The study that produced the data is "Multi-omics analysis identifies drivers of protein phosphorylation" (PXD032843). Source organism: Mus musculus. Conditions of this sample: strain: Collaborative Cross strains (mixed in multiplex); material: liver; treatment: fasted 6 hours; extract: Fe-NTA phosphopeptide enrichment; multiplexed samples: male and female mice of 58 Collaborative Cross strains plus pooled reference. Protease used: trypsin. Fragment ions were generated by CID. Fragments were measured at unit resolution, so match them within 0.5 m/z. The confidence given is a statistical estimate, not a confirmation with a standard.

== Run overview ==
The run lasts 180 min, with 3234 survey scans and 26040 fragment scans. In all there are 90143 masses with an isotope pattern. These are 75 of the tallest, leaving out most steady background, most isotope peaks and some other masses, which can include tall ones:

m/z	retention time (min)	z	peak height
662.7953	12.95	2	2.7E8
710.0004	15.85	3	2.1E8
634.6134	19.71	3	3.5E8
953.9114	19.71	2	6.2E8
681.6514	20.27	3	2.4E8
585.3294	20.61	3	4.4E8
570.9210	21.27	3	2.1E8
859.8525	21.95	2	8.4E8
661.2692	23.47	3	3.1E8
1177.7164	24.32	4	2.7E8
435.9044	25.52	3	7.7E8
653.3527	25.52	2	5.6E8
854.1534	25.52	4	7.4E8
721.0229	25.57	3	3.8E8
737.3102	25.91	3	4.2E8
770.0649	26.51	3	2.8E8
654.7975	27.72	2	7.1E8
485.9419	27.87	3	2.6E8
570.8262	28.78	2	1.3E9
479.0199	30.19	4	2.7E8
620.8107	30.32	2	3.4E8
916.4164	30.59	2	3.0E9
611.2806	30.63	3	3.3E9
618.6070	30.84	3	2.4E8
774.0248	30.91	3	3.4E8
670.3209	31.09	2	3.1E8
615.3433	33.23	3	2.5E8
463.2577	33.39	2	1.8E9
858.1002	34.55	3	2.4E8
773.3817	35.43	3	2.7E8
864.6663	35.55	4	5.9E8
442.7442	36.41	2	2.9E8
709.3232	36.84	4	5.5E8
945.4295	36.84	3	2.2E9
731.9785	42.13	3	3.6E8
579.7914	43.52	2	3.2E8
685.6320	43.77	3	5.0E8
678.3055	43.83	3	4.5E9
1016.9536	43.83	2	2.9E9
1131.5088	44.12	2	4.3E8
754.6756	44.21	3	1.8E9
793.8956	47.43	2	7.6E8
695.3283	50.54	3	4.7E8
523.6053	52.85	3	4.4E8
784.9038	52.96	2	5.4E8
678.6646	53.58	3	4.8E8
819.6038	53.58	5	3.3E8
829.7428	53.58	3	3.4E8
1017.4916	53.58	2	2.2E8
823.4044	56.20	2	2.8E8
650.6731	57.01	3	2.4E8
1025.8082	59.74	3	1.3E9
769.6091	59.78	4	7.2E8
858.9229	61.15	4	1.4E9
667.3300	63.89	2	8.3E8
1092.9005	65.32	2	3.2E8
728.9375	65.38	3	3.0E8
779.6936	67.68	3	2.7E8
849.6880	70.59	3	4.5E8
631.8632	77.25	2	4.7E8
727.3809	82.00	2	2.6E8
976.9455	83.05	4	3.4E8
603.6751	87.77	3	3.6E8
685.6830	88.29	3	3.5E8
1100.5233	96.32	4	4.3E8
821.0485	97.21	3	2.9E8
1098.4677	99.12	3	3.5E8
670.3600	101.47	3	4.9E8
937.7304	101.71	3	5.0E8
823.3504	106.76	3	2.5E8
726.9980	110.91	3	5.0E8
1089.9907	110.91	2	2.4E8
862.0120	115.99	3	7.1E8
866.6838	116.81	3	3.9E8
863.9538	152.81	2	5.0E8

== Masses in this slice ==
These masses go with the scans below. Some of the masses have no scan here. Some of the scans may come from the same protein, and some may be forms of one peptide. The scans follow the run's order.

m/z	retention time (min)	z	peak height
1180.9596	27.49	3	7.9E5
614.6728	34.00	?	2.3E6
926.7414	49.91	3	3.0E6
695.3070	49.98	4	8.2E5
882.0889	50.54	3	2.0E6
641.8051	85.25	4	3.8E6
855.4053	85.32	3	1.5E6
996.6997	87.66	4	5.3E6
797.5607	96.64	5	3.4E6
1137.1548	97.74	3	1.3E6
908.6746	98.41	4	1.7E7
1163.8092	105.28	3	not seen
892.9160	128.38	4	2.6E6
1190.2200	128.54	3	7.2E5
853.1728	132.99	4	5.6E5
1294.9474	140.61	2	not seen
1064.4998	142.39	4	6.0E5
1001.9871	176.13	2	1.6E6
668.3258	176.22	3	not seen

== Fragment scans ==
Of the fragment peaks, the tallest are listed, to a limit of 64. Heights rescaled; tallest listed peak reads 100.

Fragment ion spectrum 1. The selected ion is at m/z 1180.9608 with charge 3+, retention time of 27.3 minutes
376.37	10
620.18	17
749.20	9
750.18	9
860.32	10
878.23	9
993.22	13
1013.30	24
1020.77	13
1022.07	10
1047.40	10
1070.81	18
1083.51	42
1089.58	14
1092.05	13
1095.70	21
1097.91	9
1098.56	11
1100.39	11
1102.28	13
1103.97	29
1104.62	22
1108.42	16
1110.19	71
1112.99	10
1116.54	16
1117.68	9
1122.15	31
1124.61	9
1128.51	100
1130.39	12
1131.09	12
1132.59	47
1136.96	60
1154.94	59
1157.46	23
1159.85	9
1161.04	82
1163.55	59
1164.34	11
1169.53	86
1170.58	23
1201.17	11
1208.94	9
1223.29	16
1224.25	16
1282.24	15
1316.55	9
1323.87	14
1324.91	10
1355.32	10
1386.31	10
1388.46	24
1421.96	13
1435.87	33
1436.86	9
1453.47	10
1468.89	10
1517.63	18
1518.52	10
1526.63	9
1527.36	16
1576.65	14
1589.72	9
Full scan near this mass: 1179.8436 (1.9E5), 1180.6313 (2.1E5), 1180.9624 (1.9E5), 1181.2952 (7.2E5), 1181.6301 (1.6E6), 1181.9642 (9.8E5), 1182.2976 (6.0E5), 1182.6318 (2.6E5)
Peptide: [TMT6plex]-FPWSLS[Phospho]LHSHQSVHT[Phospho]GK[TMT6plex]K[TMT6plex]PYK[TMT6plex]
Conf.: 0.20
Alternative assignments: [TMT6plex]-FPWSLS[Phospho]LHSHQS[Phospho]VHTGK[TMT6plex]K[TMT6plex]PYK[TMT6plex] (0.15); [TMT6plex]-FPWS[Phospho]LSLHSHQSVHT[Phospho]GK[TMT6plex]K[TMT6plex]PYK[TMT6plex] (0.10); [TMT6plex]-FPWS[Phospho]LSLHSHQS[Phospho]VHTGK[TMT6plex]K[TMT6plex]PYK[TMT6plex] (0.10)
The peaks do not settle the modification site.
Fragment annotation, taking the likeliest candidate:
ion	m/z
y1	376.37
b5	860.32
y11^2+	1020.77
y13-H3PO4^2+	1083.51
y12^2+	1089.58
y13^2+	1132.59
y14^2+	1201.17
y15-H3PO4^2+	1208.94
b18^2+	1453.47

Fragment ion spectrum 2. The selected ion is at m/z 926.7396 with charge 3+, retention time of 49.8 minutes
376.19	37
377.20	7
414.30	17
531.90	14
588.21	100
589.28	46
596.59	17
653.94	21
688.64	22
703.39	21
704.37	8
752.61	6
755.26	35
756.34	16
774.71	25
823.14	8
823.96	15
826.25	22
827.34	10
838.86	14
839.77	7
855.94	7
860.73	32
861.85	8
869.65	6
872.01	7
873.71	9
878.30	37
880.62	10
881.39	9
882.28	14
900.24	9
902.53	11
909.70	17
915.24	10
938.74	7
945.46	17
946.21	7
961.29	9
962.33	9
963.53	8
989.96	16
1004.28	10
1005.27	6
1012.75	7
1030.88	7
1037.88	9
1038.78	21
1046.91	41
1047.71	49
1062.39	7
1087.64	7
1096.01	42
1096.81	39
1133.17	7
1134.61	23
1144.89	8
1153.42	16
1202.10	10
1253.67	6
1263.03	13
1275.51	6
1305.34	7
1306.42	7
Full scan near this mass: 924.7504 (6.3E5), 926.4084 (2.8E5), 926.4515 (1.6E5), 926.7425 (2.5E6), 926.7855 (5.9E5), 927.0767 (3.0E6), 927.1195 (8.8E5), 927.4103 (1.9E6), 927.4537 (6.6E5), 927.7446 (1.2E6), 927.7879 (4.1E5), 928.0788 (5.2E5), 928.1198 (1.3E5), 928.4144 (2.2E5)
Peptide: [TMT6plex]-AIPEDAVHEDS[Phospho]GDEDGEDPDK[TMT6plex]
Conf.: 0.99
Alternative assignments: none
Fragment annotation:
ion	m/z
y1	376.19
y1 iso1	377.20
b2	414.30
b8^2+	531.90
y3	588.21
y3 iso1	589.28
b9^2+	596.59
b10^2+	653.94
b11-H3PO4^2+	688.64
y4	703.39
y4 iso1	704.37
b5	755.26
b5 iso1	756.34
b13-H3PO4^2+	774.71
b13^2+	823.14
b6	826.25
b6 iso1	827.34
b14-H3PO4^2+	838.86
y14-H3PO4^2+	878.30
b15^2+	945.46
y7	1004.28
y7 iso1	1005.27
b17^2+	1038.78
b18-H3PO4^2+	1046.91
b8	1062.39
b18^2+	1096.01
y18^2+	1134.61
b20-H3PO4^2+	1153.42
b20^2+	1202.10
y10	1305.34
b10	1306.42

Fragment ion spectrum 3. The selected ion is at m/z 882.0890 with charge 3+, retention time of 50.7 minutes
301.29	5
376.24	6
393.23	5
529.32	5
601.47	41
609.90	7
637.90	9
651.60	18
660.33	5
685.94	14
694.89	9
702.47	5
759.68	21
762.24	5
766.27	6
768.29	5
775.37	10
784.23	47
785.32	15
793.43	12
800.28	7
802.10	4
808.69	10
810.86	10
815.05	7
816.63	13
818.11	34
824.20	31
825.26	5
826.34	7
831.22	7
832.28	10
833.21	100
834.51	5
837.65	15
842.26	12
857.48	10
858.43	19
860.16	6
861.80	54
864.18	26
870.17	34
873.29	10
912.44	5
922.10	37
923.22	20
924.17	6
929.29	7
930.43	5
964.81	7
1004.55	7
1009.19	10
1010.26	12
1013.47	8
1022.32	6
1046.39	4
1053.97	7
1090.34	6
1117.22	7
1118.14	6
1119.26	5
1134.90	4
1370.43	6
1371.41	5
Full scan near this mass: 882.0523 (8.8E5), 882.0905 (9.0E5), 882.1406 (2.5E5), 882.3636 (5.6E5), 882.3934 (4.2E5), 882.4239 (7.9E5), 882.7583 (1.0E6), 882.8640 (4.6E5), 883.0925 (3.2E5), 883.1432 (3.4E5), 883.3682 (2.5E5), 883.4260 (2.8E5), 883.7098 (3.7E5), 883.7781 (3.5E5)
Peptide: [TMT6plex]-LSVSS[Phospho]NDTQESGNSSGPSPGAK[TMT6plex]
Conf.: 0.35
Alternative assignments: [TMT6plex]-LSVS[Phospho]SNDTQESGNSSGPSPGAK[TMT6plex] (0.35); [TMT6plex]-LSVSSNDT[Phospho]QESGNSSGPSPGAK[TMT6plex] (0.10); [TMT6plex]-LS[Phospho]VSSNDTQESGNSSGPSPGAK[TMT6plex] (0.05)
The peaks do not settle the modification site.
Fragment annotation, taking the likeliest candidate:
ion	m/z
y4^2+	301.29
y1	376.24
y6^2+	393.23
b3	529.32
y4	601.47
y12^2+	637.90
b10^2+	685.94
y13^2+	702.47
y6-NH3	768.29
y15^2+	816.63
y7	842.26
b14^2+	858.43
y8-NH3	912.44
y8	929.29
b18-H2O^2+	1013.47
b20-H2O^2+	1090.34
b21^2+	1134.90
b10	1370.43
b10 iso1	1371.41

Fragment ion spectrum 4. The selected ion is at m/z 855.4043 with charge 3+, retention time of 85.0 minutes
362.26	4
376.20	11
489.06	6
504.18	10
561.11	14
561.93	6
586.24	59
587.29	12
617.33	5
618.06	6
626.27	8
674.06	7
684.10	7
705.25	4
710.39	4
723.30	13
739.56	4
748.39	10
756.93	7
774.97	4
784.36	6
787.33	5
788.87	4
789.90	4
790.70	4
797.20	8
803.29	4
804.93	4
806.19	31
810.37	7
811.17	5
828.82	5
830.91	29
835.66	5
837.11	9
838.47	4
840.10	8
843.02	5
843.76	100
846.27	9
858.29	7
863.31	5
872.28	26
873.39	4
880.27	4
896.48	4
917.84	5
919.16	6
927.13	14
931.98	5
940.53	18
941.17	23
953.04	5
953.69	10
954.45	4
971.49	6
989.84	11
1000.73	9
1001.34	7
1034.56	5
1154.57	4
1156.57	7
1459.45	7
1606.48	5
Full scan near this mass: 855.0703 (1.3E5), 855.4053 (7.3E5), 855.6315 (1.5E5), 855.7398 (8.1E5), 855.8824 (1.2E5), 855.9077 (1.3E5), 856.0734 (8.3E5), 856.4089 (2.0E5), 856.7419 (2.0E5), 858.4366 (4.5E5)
Peptide: [TMT6plex]-ESDILS[Phospho]DEDEDFHHPLK[TMT6plex]
Conf.: 0.99
Alternative assignments: none
Fragment annotation:
ion	m/z
y4^2+	362.26
y1	376.20
y6^2+	504.18
b3	561.11
b3 iso1	561.93
y3	586.24
y3 iso1	587.29
y8-H2O^2+	617.33
y8^2+	626.27
y4-H2O	705.25
y4	723.30
y10^2+	748.39
b5	787.33
y11^2+	806.19
b12-H2O^2+	843.76
b13-H3PO4^2+	872.28
y12-H2O^2+	880.27
b14-H3PO4^2+	941.17
y14-H3PO4^2+	953.69
b7-H3PO4	971.49
b14^2+ or b15-H3PO4^2+	989.84
b11-H3PO4	1459.45
b12-H3PO4	1606.48

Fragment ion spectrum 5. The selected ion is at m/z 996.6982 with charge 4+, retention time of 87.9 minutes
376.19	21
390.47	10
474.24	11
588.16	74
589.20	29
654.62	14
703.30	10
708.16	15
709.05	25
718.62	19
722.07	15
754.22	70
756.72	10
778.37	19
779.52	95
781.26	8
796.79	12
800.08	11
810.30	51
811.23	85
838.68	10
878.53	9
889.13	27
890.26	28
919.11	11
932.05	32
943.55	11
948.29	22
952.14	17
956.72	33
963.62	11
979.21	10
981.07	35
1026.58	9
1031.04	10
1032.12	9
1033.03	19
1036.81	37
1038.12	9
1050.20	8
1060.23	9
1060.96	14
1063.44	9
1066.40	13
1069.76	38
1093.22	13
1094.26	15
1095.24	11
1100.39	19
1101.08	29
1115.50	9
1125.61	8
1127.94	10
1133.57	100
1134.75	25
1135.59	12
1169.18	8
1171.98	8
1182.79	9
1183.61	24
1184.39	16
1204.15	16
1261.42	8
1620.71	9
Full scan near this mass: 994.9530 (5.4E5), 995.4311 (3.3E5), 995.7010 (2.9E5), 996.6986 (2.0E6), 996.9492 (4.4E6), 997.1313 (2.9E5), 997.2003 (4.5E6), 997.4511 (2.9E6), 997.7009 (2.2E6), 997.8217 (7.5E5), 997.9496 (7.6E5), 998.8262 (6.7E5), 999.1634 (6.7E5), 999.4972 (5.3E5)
Compared with scan 2, the neutral mass is about 1205.57 Da heavier. The peaks in common include scan 2's y1, y3 and y4.
Peptide: [TMT6plex]-MLPHAPGVQM[Oxidation]QAIPEDAVHEDS[Phospho]GDEDGEDPDK[TMT6plex]
Conf.: 0.90
Alternative assignments: [TMT6plex]-M[Oxidation]LPHAPGVQMQAIPEDAVHEDS[Phospho]GDEDGEDPDK[TMT6plex] (0.05)
The peaks do not settle the modification site.
Fragment annotation, taking the likeliest candidate:
ion	m/z
y1	376.19
b5^2+	390.47
b2	474.24
y3	588.16
y3 iso1	589.20
b10^2+	654.62
y4	703.30
b11^2+	718.62
b12^2+	754.22
b5	779.52
b13^2+ or y13-H3PO4^2+	810.30
y14-H3PO4^2+	878.53
y16-H3PO4^2+	963.62
b16^2+	981.07
y26^3+ or y27-H3PO4^3+	1036.81
b18^2+	1066.40
y17^2+	1069.76
y8-H2O	1115.50
b19-H2O^2+ or y18-H2O^2+	1125.61
y8	1133.57
y19^2+	1182.79

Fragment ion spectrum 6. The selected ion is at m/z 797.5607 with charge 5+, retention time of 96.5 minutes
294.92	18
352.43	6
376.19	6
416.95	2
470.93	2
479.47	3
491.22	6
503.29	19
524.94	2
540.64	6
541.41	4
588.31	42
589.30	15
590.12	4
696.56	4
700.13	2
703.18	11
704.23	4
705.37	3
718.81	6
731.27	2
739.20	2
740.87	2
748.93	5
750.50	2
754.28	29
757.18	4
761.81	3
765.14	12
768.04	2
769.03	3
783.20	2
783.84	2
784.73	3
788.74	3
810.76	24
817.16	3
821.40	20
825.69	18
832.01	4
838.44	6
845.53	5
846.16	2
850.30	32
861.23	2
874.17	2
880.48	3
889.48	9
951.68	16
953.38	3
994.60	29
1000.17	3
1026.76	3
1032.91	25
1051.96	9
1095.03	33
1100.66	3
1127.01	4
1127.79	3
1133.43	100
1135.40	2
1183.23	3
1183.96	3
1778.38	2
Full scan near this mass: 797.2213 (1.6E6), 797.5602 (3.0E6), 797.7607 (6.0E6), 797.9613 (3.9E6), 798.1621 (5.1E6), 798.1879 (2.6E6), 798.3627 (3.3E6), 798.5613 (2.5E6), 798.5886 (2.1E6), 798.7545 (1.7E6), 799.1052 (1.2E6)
The same neutral mass as scan 5, at another charge, but 9 min later. A modification may sit on another residue here, which would move the fragments between the two sites. Shared peaks include that scan's b12^2+, y1, y3, y4 and y8.
Peptide: [TMT6plex]-M[Oxidation]LPHAPGVQMQAIPEDAVHEDS[Phospho]GDEDGEDPDK[TMT6plex]
Conf.: 0.70
Alternative assignments: [TMT6plex]-MLPHAPGVQM[Oxidation]QAIPEDAVHEDS[Phospho]GDEDGEDPDK[TMT6plex] (0.15)
The peaks do not settle the modification site.
Fragment annotation, taking the likeliest candidate:
ion	m/z
y3^2+	294.92
y1	376.19
y2	491.22
b8^2+	524.94
y3	588.31
y3 iso1	589.30
y4	703.18
y4 iso1	704.23
b12^2+	754.28
b13^2+	810.76
y21^3+	850.30
y6	889.48
y8	1133.43

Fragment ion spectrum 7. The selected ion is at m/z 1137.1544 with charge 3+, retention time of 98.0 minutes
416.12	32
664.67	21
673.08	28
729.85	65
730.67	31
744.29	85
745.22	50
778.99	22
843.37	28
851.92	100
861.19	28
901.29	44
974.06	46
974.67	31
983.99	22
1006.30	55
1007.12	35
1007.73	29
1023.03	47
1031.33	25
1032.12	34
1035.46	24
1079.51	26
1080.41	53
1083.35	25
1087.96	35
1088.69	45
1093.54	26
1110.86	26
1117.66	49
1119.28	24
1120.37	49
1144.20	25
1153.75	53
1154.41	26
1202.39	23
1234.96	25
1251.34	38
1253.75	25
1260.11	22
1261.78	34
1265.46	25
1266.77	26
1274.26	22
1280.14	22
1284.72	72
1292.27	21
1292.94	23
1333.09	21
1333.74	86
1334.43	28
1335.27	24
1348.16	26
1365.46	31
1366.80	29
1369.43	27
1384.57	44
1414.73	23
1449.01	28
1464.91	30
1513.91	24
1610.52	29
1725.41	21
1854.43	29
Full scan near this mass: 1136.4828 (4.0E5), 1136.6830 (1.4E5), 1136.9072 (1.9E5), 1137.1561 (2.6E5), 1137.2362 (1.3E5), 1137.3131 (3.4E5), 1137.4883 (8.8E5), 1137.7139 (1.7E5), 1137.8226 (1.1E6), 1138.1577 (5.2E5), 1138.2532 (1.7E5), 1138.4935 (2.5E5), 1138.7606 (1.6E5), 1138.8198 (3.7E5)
Peptide: [TMT6plex]-ADEAT[Phospho]AGGSRSEDEDEDDEDYVPYVPLR
Conf.: 0.35
Alternative assignments: [TMT6plex]-ADEATAGGS[Phospho]RSEDEDEDDEDYVPYVPLR (0.25); [TMT6plex]-ADEATAGGSRS[Phospho]EDEDEDDEDYVPYVPLR (0.25)
The peaks do not settle the modification site.
Fragment annotation, taking the likeliest candidate:
ion	m/z
b2	416.12
b13-H3PO4^2+	729.85
y6	744.29
y6 iso1	745.22
b13^2+ or b5-H2O	778.99
y7 or b14^2+	843.37
b15-H3PO4^2+	851.92
b15^2+	901.29
b17-H3PO4^2+	974.06
y8	1006.30
y8 iso1	1007.12
b17^2+	1023.03
b18^2+	1080.41
b20-H3PO4^2+	1153.75
b20^2+	1202.39
b21-H3PO4^2+	1234.96
b22-H3PO4^2+	1284.72
b23-H3PO4^2+	1333.09
b22^2+	1333.74
y11	1365.46
b24-H3PO4^2+	1414.73

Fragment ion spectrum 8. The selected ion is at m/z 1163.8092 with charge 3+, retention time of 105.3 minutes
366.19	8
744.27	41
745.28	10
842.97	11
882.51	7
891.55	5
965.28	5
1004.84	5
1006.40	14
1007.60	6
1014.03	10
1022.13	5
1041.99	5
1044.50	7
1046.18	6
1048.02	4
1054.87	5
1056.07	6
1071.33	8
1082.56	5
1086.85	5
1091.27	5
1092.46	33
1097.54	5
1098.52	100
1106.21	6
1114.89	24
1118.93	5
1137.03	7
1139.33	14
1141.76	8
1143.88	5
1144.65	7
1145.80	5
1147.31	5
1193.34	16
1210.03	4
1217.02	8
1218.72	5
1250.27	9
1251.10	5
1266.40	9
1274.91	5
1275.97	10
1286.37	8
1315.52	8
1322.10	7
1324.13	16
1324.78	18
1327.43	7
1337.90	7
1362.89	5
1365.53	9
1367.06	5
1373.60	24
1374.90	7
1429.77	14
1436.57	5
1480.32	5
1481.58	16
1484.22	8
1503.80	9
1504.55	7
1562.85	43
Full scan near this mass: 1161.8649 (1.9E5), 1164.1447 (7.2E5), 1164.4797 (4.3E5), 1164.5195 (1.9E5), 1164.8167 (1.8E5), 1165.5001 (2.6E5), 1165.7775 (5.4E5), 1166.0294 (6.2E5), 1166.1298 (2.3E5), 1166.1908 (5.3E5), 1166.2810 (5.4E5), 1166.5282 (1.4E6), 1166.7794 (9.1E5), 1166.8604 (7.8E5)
Peptide: [TMT6plex]-ADEATAGGS[Phospho]RS[Phospho]EDEDEDDEDYVPYVPLR
Conf.: 0.40
Alternative assignments: [TMT6plex]-ADEAT[Phospho]AGGSRS[Phospho]EDEDEDDEDYVPYVPLR (0.30); [TMT6plex]-ADEAT[Phospho]AGGS[Phospho]RSEDEDEDDEDYVPYVPLR (0.20)
The peaks do not settle the modification site.
Fragment annotation, taking the likeliest candidate:
ion	m/z
y6	744.27
y6 iso1	745.28
y8	1006.40
y8 iso1	1007.60
b17-H3PO4^2+	1014.03
b18-H3PO4^2+	1071.33
b20-H3PO4^2+	1193.34
y10	1250.27
y10 iso1	1251.10
b21-H3PO4^2+	1274.91
b21^2+	1324.13
b22-H3PO4^2+	1324.78
y23-H3PO4^2+	1337.90
y11	1365.53
b22^2+	1373.60
b24^2+ or b25-H3PO4^2+	1503.80

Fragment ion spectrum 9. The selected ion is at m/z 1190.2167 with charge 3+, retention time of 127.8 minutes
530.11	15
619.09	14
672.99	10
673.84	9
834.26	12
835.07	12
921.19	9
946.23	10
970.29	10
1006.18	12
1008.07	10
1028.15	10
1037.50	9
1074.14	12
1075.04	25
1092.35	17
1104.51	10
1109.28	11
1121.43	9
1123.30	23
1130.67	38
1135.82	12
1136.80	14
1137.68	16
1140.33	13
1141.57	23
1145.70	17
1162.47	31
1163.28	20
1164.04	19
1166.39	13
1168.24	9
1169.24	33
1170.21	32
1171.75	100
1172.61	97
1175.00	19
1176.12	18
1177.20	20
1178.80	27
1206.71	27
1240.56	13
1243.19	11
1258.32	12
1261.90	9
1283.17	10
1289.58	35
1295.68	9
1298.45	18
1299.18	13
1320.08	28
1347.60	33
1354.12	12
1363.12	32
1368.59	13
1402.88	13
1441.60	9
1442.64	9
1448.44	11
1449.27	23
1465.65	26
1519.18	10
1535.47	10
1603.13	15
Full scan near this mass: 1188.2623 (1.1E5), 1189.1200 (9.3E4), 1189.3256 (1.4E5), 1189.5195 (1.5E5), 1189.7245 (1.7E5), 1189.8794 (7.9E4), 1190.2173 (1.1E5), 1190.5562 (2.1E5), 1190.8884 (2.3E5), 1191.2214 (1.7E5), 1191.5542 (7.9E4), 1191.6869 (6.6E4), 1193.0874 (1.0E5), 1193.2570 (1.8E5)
Peptide: [Acetyl]-M[Oxidation]EASAAEQPSS[Phospho]PPPPLGDHC[Carbamidomethyl]IHDGDFVVLK[TMT6plex]
Conf.: 0.75
Alternative assignments: [Acetyl]-M[Oxidation]EASAAEQPS[Phospho]SPPPPLGDHC[Carbamidomethyl]IHDGDFVVLK[TMT6plex] (0.15)
The peaks do not settle the modification site.
Fragment annotation, taking the likeliest candidate:
ion	m/z
b5-H2O	530.11
b6	619.09
y12^2+	835.07
y14^2+	921.19
y25^3+	1008.07
y17^2+	1075.04
y18^2+	1123.30
y19^2+	1171.75
y21-H2O^2+	1289.58
y22-H3PO4^2+ or y21^2+	1298.45
y22^2+	1347.60
b26^2+	1441.60

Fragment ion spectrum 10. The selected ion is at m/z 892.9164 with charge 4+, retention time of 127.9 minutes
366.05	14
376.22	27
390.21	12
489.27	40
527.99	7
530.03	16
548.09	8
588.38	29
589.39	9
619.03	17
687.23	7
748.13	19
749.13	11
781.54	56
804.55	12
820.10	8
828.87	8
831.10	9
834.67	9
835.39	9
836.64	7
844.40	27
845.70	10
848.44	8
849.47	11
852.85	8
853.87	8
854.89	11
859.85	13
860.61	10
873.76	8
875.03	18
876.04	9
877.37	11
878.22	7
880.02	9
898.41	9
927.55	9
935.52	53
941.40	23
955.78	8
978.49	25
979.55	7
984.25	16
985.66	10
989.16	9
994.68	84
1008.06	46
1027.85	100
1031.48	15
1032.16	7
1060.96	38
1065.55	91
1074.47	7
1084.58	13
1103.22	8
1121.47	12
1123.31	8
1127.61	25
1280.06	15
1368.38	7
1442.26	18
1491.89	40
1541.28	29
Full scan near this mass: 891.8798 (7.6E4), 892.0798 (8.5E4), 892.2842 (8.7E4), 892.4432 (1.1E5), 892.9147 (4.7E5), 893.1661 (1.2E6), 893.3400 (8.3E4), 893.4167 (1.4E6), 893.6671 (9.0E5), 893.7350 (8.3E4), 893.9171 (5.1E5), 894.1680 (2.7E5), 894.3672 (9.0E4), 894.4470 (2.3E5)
Peptide: [Acetyl]-M[Oxidation]EASAAEQPSS[Phospho]PPPPLGDHC[Carbamidomethyl]IHDGDFVVLK[TMT6plex]
Conf.: 0.80
Alternative assignments: [Acetyl]-M[Oxidation]EASAAEQPS[Phospho]SPPPPLGDHC[Carbamidomethyl]IHDGDFVVLK[TMT6plex] (0.20)
The peaks do not settle the modification site.
Fragment annotation, taking the likeliest candidate:
ion	m/z
y1	376.22
y2	489.27
b5-H2O	530.03
b5	548.09
y3	588.38
y3 iso1	589.39
b6	619.03
b7	748.13
b7 iso1	749.13
y19^3+	781.54
b17-H3PO4^2+	844.40
y22^3+	898.41
y24^3+	984.25
b27^3+ or b28-H3PO4^3+	994.68
y25^3+	1008.06
y27-H3PO4^3+ or b28^3+	1027.85
y26^3+	1031.48
y17-H2O^2+ or b29^3+	1065.55
y17^2+	1074.47
y8	1121.47
y18^2+	1123.31
b25^2+	1368.38
b27-H3PO4^2+	1442.26
b28-H3PO4^2+	1491.89

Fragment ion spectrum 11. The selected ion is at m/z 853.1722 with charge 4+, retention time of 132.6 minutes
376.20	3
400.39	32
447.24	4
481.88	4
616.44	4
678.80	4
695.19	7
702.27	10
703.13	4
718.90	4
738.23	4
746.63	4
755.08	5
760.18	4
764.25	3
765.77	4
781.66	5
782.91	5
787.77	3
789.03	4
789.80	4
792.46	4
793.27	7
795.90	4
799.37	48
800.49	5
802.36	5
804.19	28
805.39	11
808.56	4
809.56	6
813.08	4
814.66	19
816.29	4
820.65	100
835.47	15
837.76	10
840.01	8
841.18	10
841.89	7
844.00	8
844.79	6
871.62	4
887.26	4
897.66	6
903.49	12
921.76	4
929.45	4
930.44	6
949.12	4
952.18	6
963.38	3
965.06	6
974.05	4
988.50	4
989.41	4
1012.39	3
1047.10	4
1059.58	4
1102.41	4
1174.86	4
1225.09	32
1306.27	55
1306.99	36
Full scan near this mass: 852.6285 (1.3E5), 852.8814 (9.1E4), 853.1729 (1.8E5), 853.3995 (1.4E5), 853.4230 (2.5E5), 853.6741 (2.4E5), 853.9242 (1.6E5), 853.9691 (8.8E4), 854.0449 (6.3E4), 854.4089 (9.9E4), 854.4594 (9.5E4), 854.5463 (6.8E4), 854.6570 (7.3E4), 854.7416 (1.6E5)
Peptide: [TMT6plex]-LS[Phospho]PIM[Oxidation]TEQDDLGDGDVHSLVYPPSAAK[TMT6plex]
Conf.: 0.65
Alternative assignments: [TMT6plex]-LSPIM[Oxidation]T[Phospho]EQDDLGDGDVHSLVYPPSAAK[TMT6plex] (0.20)
The peaks do not settle the modification site.
Fragment annotation, taking the likeliest candidate:
ion	m/z
y1	376.20
y6^2+	400.39
y2	447.24
y5	702.27
y5 iso1	703.13
y6	799.37
y6 iso1	800.49
y21^3+	814.66
y14^2+	835.47
b21^2+	1306.27

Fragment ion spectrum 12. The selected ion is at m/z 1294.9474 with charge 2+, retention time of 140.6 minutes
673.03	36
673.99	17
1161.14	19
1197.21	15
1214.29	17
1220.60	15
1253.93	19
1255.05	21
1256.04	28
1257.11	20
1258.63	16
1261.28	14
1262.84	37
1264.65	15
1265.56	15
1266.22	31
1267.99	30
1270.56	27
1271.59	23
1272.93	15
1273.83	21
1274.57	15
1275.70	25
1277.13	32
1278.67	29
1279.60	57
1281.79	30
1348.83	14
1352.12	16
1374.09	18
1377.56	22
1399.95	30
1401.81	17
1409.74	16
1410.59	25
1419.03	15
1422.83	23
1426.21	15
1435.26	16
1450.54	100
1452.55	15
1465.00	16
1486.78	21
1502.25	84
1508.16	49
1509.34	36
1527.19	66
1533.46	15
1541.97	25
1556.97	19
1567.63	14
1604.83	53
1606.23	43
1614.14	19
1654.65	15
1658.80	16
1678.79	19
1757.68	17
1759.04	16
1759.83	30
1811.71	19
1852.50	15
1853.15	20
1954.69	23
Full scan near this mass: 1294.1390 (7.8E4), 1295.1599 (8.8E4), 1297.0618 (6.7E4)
Peptide: not identified

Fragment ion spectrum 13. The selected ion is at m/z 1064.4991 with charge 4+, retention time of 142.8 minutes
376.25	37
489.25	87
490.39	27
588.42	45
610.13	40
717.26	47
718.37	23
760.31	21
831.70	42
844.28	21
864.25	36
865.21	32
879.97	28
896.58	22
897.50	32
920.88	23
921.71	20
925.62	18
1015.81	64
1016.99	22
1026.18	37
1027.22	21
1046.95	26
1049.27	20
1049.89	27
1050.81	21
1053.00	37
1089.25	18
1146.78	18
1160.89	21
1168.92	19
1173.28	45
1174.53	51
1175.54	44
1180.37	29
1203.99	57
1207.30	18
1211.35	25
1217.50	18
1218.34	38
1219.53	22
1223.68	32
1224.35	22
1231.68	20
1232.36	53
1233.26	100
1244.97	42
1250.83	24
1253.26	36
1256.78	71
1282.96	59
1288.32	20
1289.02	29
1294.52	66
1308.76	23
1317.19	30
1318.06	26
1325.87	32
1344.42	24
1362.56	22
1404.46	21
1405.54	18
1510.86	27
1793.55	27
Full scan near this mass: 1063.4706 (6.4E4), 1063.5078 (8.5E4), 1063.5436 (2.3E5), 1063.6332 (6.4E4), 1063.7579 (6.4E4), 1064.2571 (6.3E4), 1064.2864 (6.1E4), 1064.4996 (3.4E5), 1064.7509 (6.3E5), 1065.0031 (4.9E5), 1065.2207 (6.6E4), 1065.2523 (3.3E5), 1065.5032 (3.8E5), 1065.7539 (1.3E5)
Peptide: [TMT6plex]-YGS[Phospho]LNSLESTSSSGIGSYSTQM[Oxidation]SGTDNPEQFEVLK[TMT6plex]
Conf.: 0.15
Alternative assignments: [TMT6plex]-Y[Phospho]GSLNSLESTSSSGIGSYSTQM[Oxidation]SGTDNPEQFEVLK[TMT6plex] (0.15); [TMT6plex]-YGSLNSLESTSSS[Phospho]GIGSYSTQM[Oxidation]SGTDNPEQFEVLK[TMT6plex] (0.10); [TMT6plex]-YGSLNSLESTSS[Phospho]SGIGSYSTQM[Oxidation]SGTDNPEQFEVLK[TMT6plex] (0.10)
The peaks do not settle the modification site.
Fragment annotation, taking the likeliest candidate:
ion	m/z
y1	376.25
y2	489.25
y2 iso1	490.39
y3	588.42
y4	717.26
y4 iso1	718.37
b5	844.28
y5	864.25
b8	1173.28
y19^2+	1203.99
y8	1218.34
y8 iso1	1219.53
y20^2+	1232.36
b22-H3PO4^2+	1233.26
y21^2+	1289.02
y22^2+	1317.19
b23^2+	1325.87
b10-NH3	1344.42
b25^2+ or y24^2+	1404.46

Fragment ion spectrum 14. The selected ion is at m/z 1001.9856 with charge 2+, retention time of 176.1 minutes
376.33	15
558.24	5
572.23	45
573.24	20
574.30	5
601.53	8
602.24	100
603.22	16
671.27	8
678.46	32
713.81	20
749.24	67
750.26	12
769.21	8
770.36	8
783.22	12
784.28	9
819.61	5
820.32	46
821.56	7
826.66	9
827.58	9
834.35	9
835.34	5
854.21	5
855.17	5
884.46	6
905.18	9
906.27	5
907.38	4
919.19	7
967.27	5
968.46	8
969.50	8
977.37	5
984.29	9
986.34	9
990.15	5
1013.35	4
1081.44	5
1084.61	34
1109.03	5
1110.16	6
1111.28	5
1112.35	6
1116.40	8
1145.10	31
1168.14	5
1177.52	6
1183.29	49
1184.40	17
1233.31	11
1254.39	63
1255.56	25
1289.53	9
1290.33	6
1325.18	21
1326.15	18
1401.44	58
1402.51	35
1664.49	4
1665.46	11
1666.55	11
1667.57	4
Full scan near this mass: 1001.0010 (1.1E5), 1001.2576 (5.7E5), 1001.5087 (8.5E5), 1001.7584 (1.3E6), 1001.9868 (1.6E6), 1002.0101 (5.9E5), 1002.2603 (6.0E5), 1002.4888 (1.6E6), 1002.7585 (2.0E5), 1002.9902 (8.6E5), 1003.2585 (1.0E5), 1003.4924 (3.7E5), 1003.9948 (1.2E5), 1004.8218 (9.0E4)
Peptide: [Acetyl]-ADLS[Phospho]FIEDAVAFPEK[TMT6plex]
Conf.: 0.99
Alternative assignments: none
Fragment annotation:
ion	m/z
y1	376.33
b5-H3PO4	558.24
y3	602.24
y3 iso1	603.22
b6-H3PO4	671.27
y4	749.24
y4 iso1	750.26
b6	769.21
y5	820.32
b9-H3PO4	986.34
b8	1013.35
b10	1183.29
b10 iso1	1184.40
b11	1254.39
b11 iso1	1255.56
b12	1401.44
b12 iso1	1402.51

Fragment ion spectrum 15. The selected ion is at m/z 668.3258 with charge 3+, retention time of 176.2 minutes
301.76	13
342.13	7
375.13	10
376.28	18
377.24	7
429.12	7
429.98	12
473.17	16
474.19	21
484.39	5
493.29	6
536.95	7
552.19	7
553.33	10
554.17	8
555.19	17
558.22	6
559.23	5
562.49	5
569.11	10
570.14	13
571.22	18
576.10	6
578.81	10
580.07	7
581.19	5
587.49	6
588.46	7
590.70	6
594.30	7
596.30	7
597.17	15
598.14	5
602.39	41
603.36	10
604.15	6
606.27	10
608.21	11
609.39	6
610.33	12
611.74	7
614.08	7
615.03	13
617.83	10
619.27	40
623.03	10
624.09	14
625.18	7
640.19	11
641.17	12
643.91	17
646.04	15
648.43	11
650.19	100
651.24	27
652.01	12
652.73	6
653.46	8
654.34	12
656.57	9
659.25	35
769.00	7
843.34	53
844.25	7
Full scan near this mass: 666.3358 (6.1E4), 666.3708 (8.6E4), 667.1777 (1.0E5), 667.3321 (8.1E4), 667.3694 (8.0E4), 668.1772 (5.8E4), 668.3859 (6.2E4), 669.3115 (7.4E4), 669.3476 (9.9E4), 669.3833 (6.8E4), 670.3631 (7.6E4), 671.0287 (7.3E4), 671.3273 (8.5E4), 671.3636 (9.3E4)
Peptide: [Acetyl]-ADLS[Phospho]FIEDAVAFPEK[TMT6plex]
Conf.: 0.90
Alternative assignments: none
Fragment annotation:
ion	m/z
b3	342.13
y1	376.28
y8^2+	553.33
b5-H3PO4	558.22
b11-H3PO4^2+	578.81
y3	602.39
y3 iso1	603.36
y9^2+	617.83

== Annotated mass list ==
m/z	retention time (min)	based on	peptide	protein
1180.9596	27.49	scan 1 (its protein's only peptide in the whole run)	[TMT6plex]-FPWSLS[Phospho]LHSHQSVHT[Phospho]GK[TMT6plex]K[TMT6plex]PYK[TMT6plex] (only a guess)	Znf235, if the peptide is right (rests on one peptide)
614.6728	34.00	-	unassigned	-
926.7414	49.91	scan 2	[TMT6plex]-AIPEDAVHEDS[Phospho]GDEDGEDPDK[TMT6plex]	Hdac2
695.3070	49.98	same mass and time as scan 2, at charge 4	[TMT6plex]-AIPEDAVHEDS[Phospho]GDEDGEDPDK[TMT6plex]	Hdac2
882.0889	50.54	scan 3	[TMT6plex]-LSVSS[Phospho]NDTQESGNSSGPSPGAK[TMT6plex] (site uncertain)	Arfgef1
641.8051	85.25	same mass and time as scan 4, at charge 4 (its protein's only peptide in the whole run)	[TMT6plex]-ESDILS[Phospho]DEDEDFHHPLK[TMT6plex]	Tiam2 (rests on one peptide)
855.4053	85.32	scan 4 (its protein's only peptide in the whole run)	[TMT6plex]-ESDILS[Phospho]DEDEDFHHPLK[TMT6plex]	Tiam2 (rests on one peptide)
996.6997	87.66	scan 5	[TMT6plex]-MLPHAPGVQM[Oxidation]QAIPEDAVHEDS[Phospho]GDEDGEDPDK[TMT6plex] (site uncertain)	Hdac2
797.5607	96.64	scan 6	[TMT6plex]-M[Oxidation]LPHAPGVQMQAIPEDAVHEDS[Phospho]GDEDGEDPDK[TMT6plex] (site uncertain)	Hdac2
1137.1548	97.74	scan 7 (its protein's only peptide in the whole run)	[TMT6plex]-ADEAT[Phospho]AGGSRSEDEDEDDEDYVPYVPLR (site uncertain)	Ddx41 (rests on one peptide)
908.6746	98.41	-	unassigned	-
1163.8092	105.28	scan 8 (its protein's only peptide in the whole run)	[TMT6plex]-ADEATAGGS[Phospho]RS[Phospho]EDEDEDDEDYVPYVPLR (site uncertain)	Ddx41 (rests on one peptide)
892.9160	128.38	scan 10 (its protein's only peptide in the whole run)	[Acetyl]-M[Oxidation]EASAAEQPSS[Phospho]PPPPLGDHC[Carbamidomethyl]IHDGDFVVLK[TMT6plex] (site uncertain)	Trmt6 (rests on one peptide)
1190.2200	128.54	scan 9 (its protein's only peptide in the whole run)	[Acetyl]-M[Oxidation]EASAAEQPSS[Phospho]PPPPLGDHC[Carbamidomethyl]IHDGDFVVLK[TMT6plex] (site uncertain)	Trmt6 (rests on one peptide)
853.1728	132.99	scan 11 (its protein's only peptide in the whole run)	[TMT6plex]-LS[Phospho]PIM[Oxidation]TEQDDLGDGDVHSLVYPPSAAK[TMT6plex] (site uncertain)	Foxo1 (rests on one peptide)
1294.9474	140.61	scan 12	unassigned	-
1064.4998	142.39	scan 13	[TMT6plex]-YGS[Phospho]LNSLESTSSSGIGSYSTQM[Oxidation]SGTDNPEQFEVLK[TMT6plex] (only a guess)	Arfgef1, if the peptide is right
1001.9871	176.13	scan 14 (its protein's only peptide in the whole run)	[Acetyl]-ADLS[Phospho]FIEDAVAFPEK[TMT6plex]	Ca8 (rests on one peptide)
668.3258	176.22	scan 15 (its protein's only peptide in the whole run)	[Acetyl]-ADLS[Phospho]FIEDAVAFPEK[TMT6plex]	Ca8 (rests on one peptide)

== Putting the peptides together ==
- Scans 2, 5 and 6: 2 peptides of Histone deacetylase 2 (Hdac2, P70288). These scans cover residues 373-404 of its 488 residues.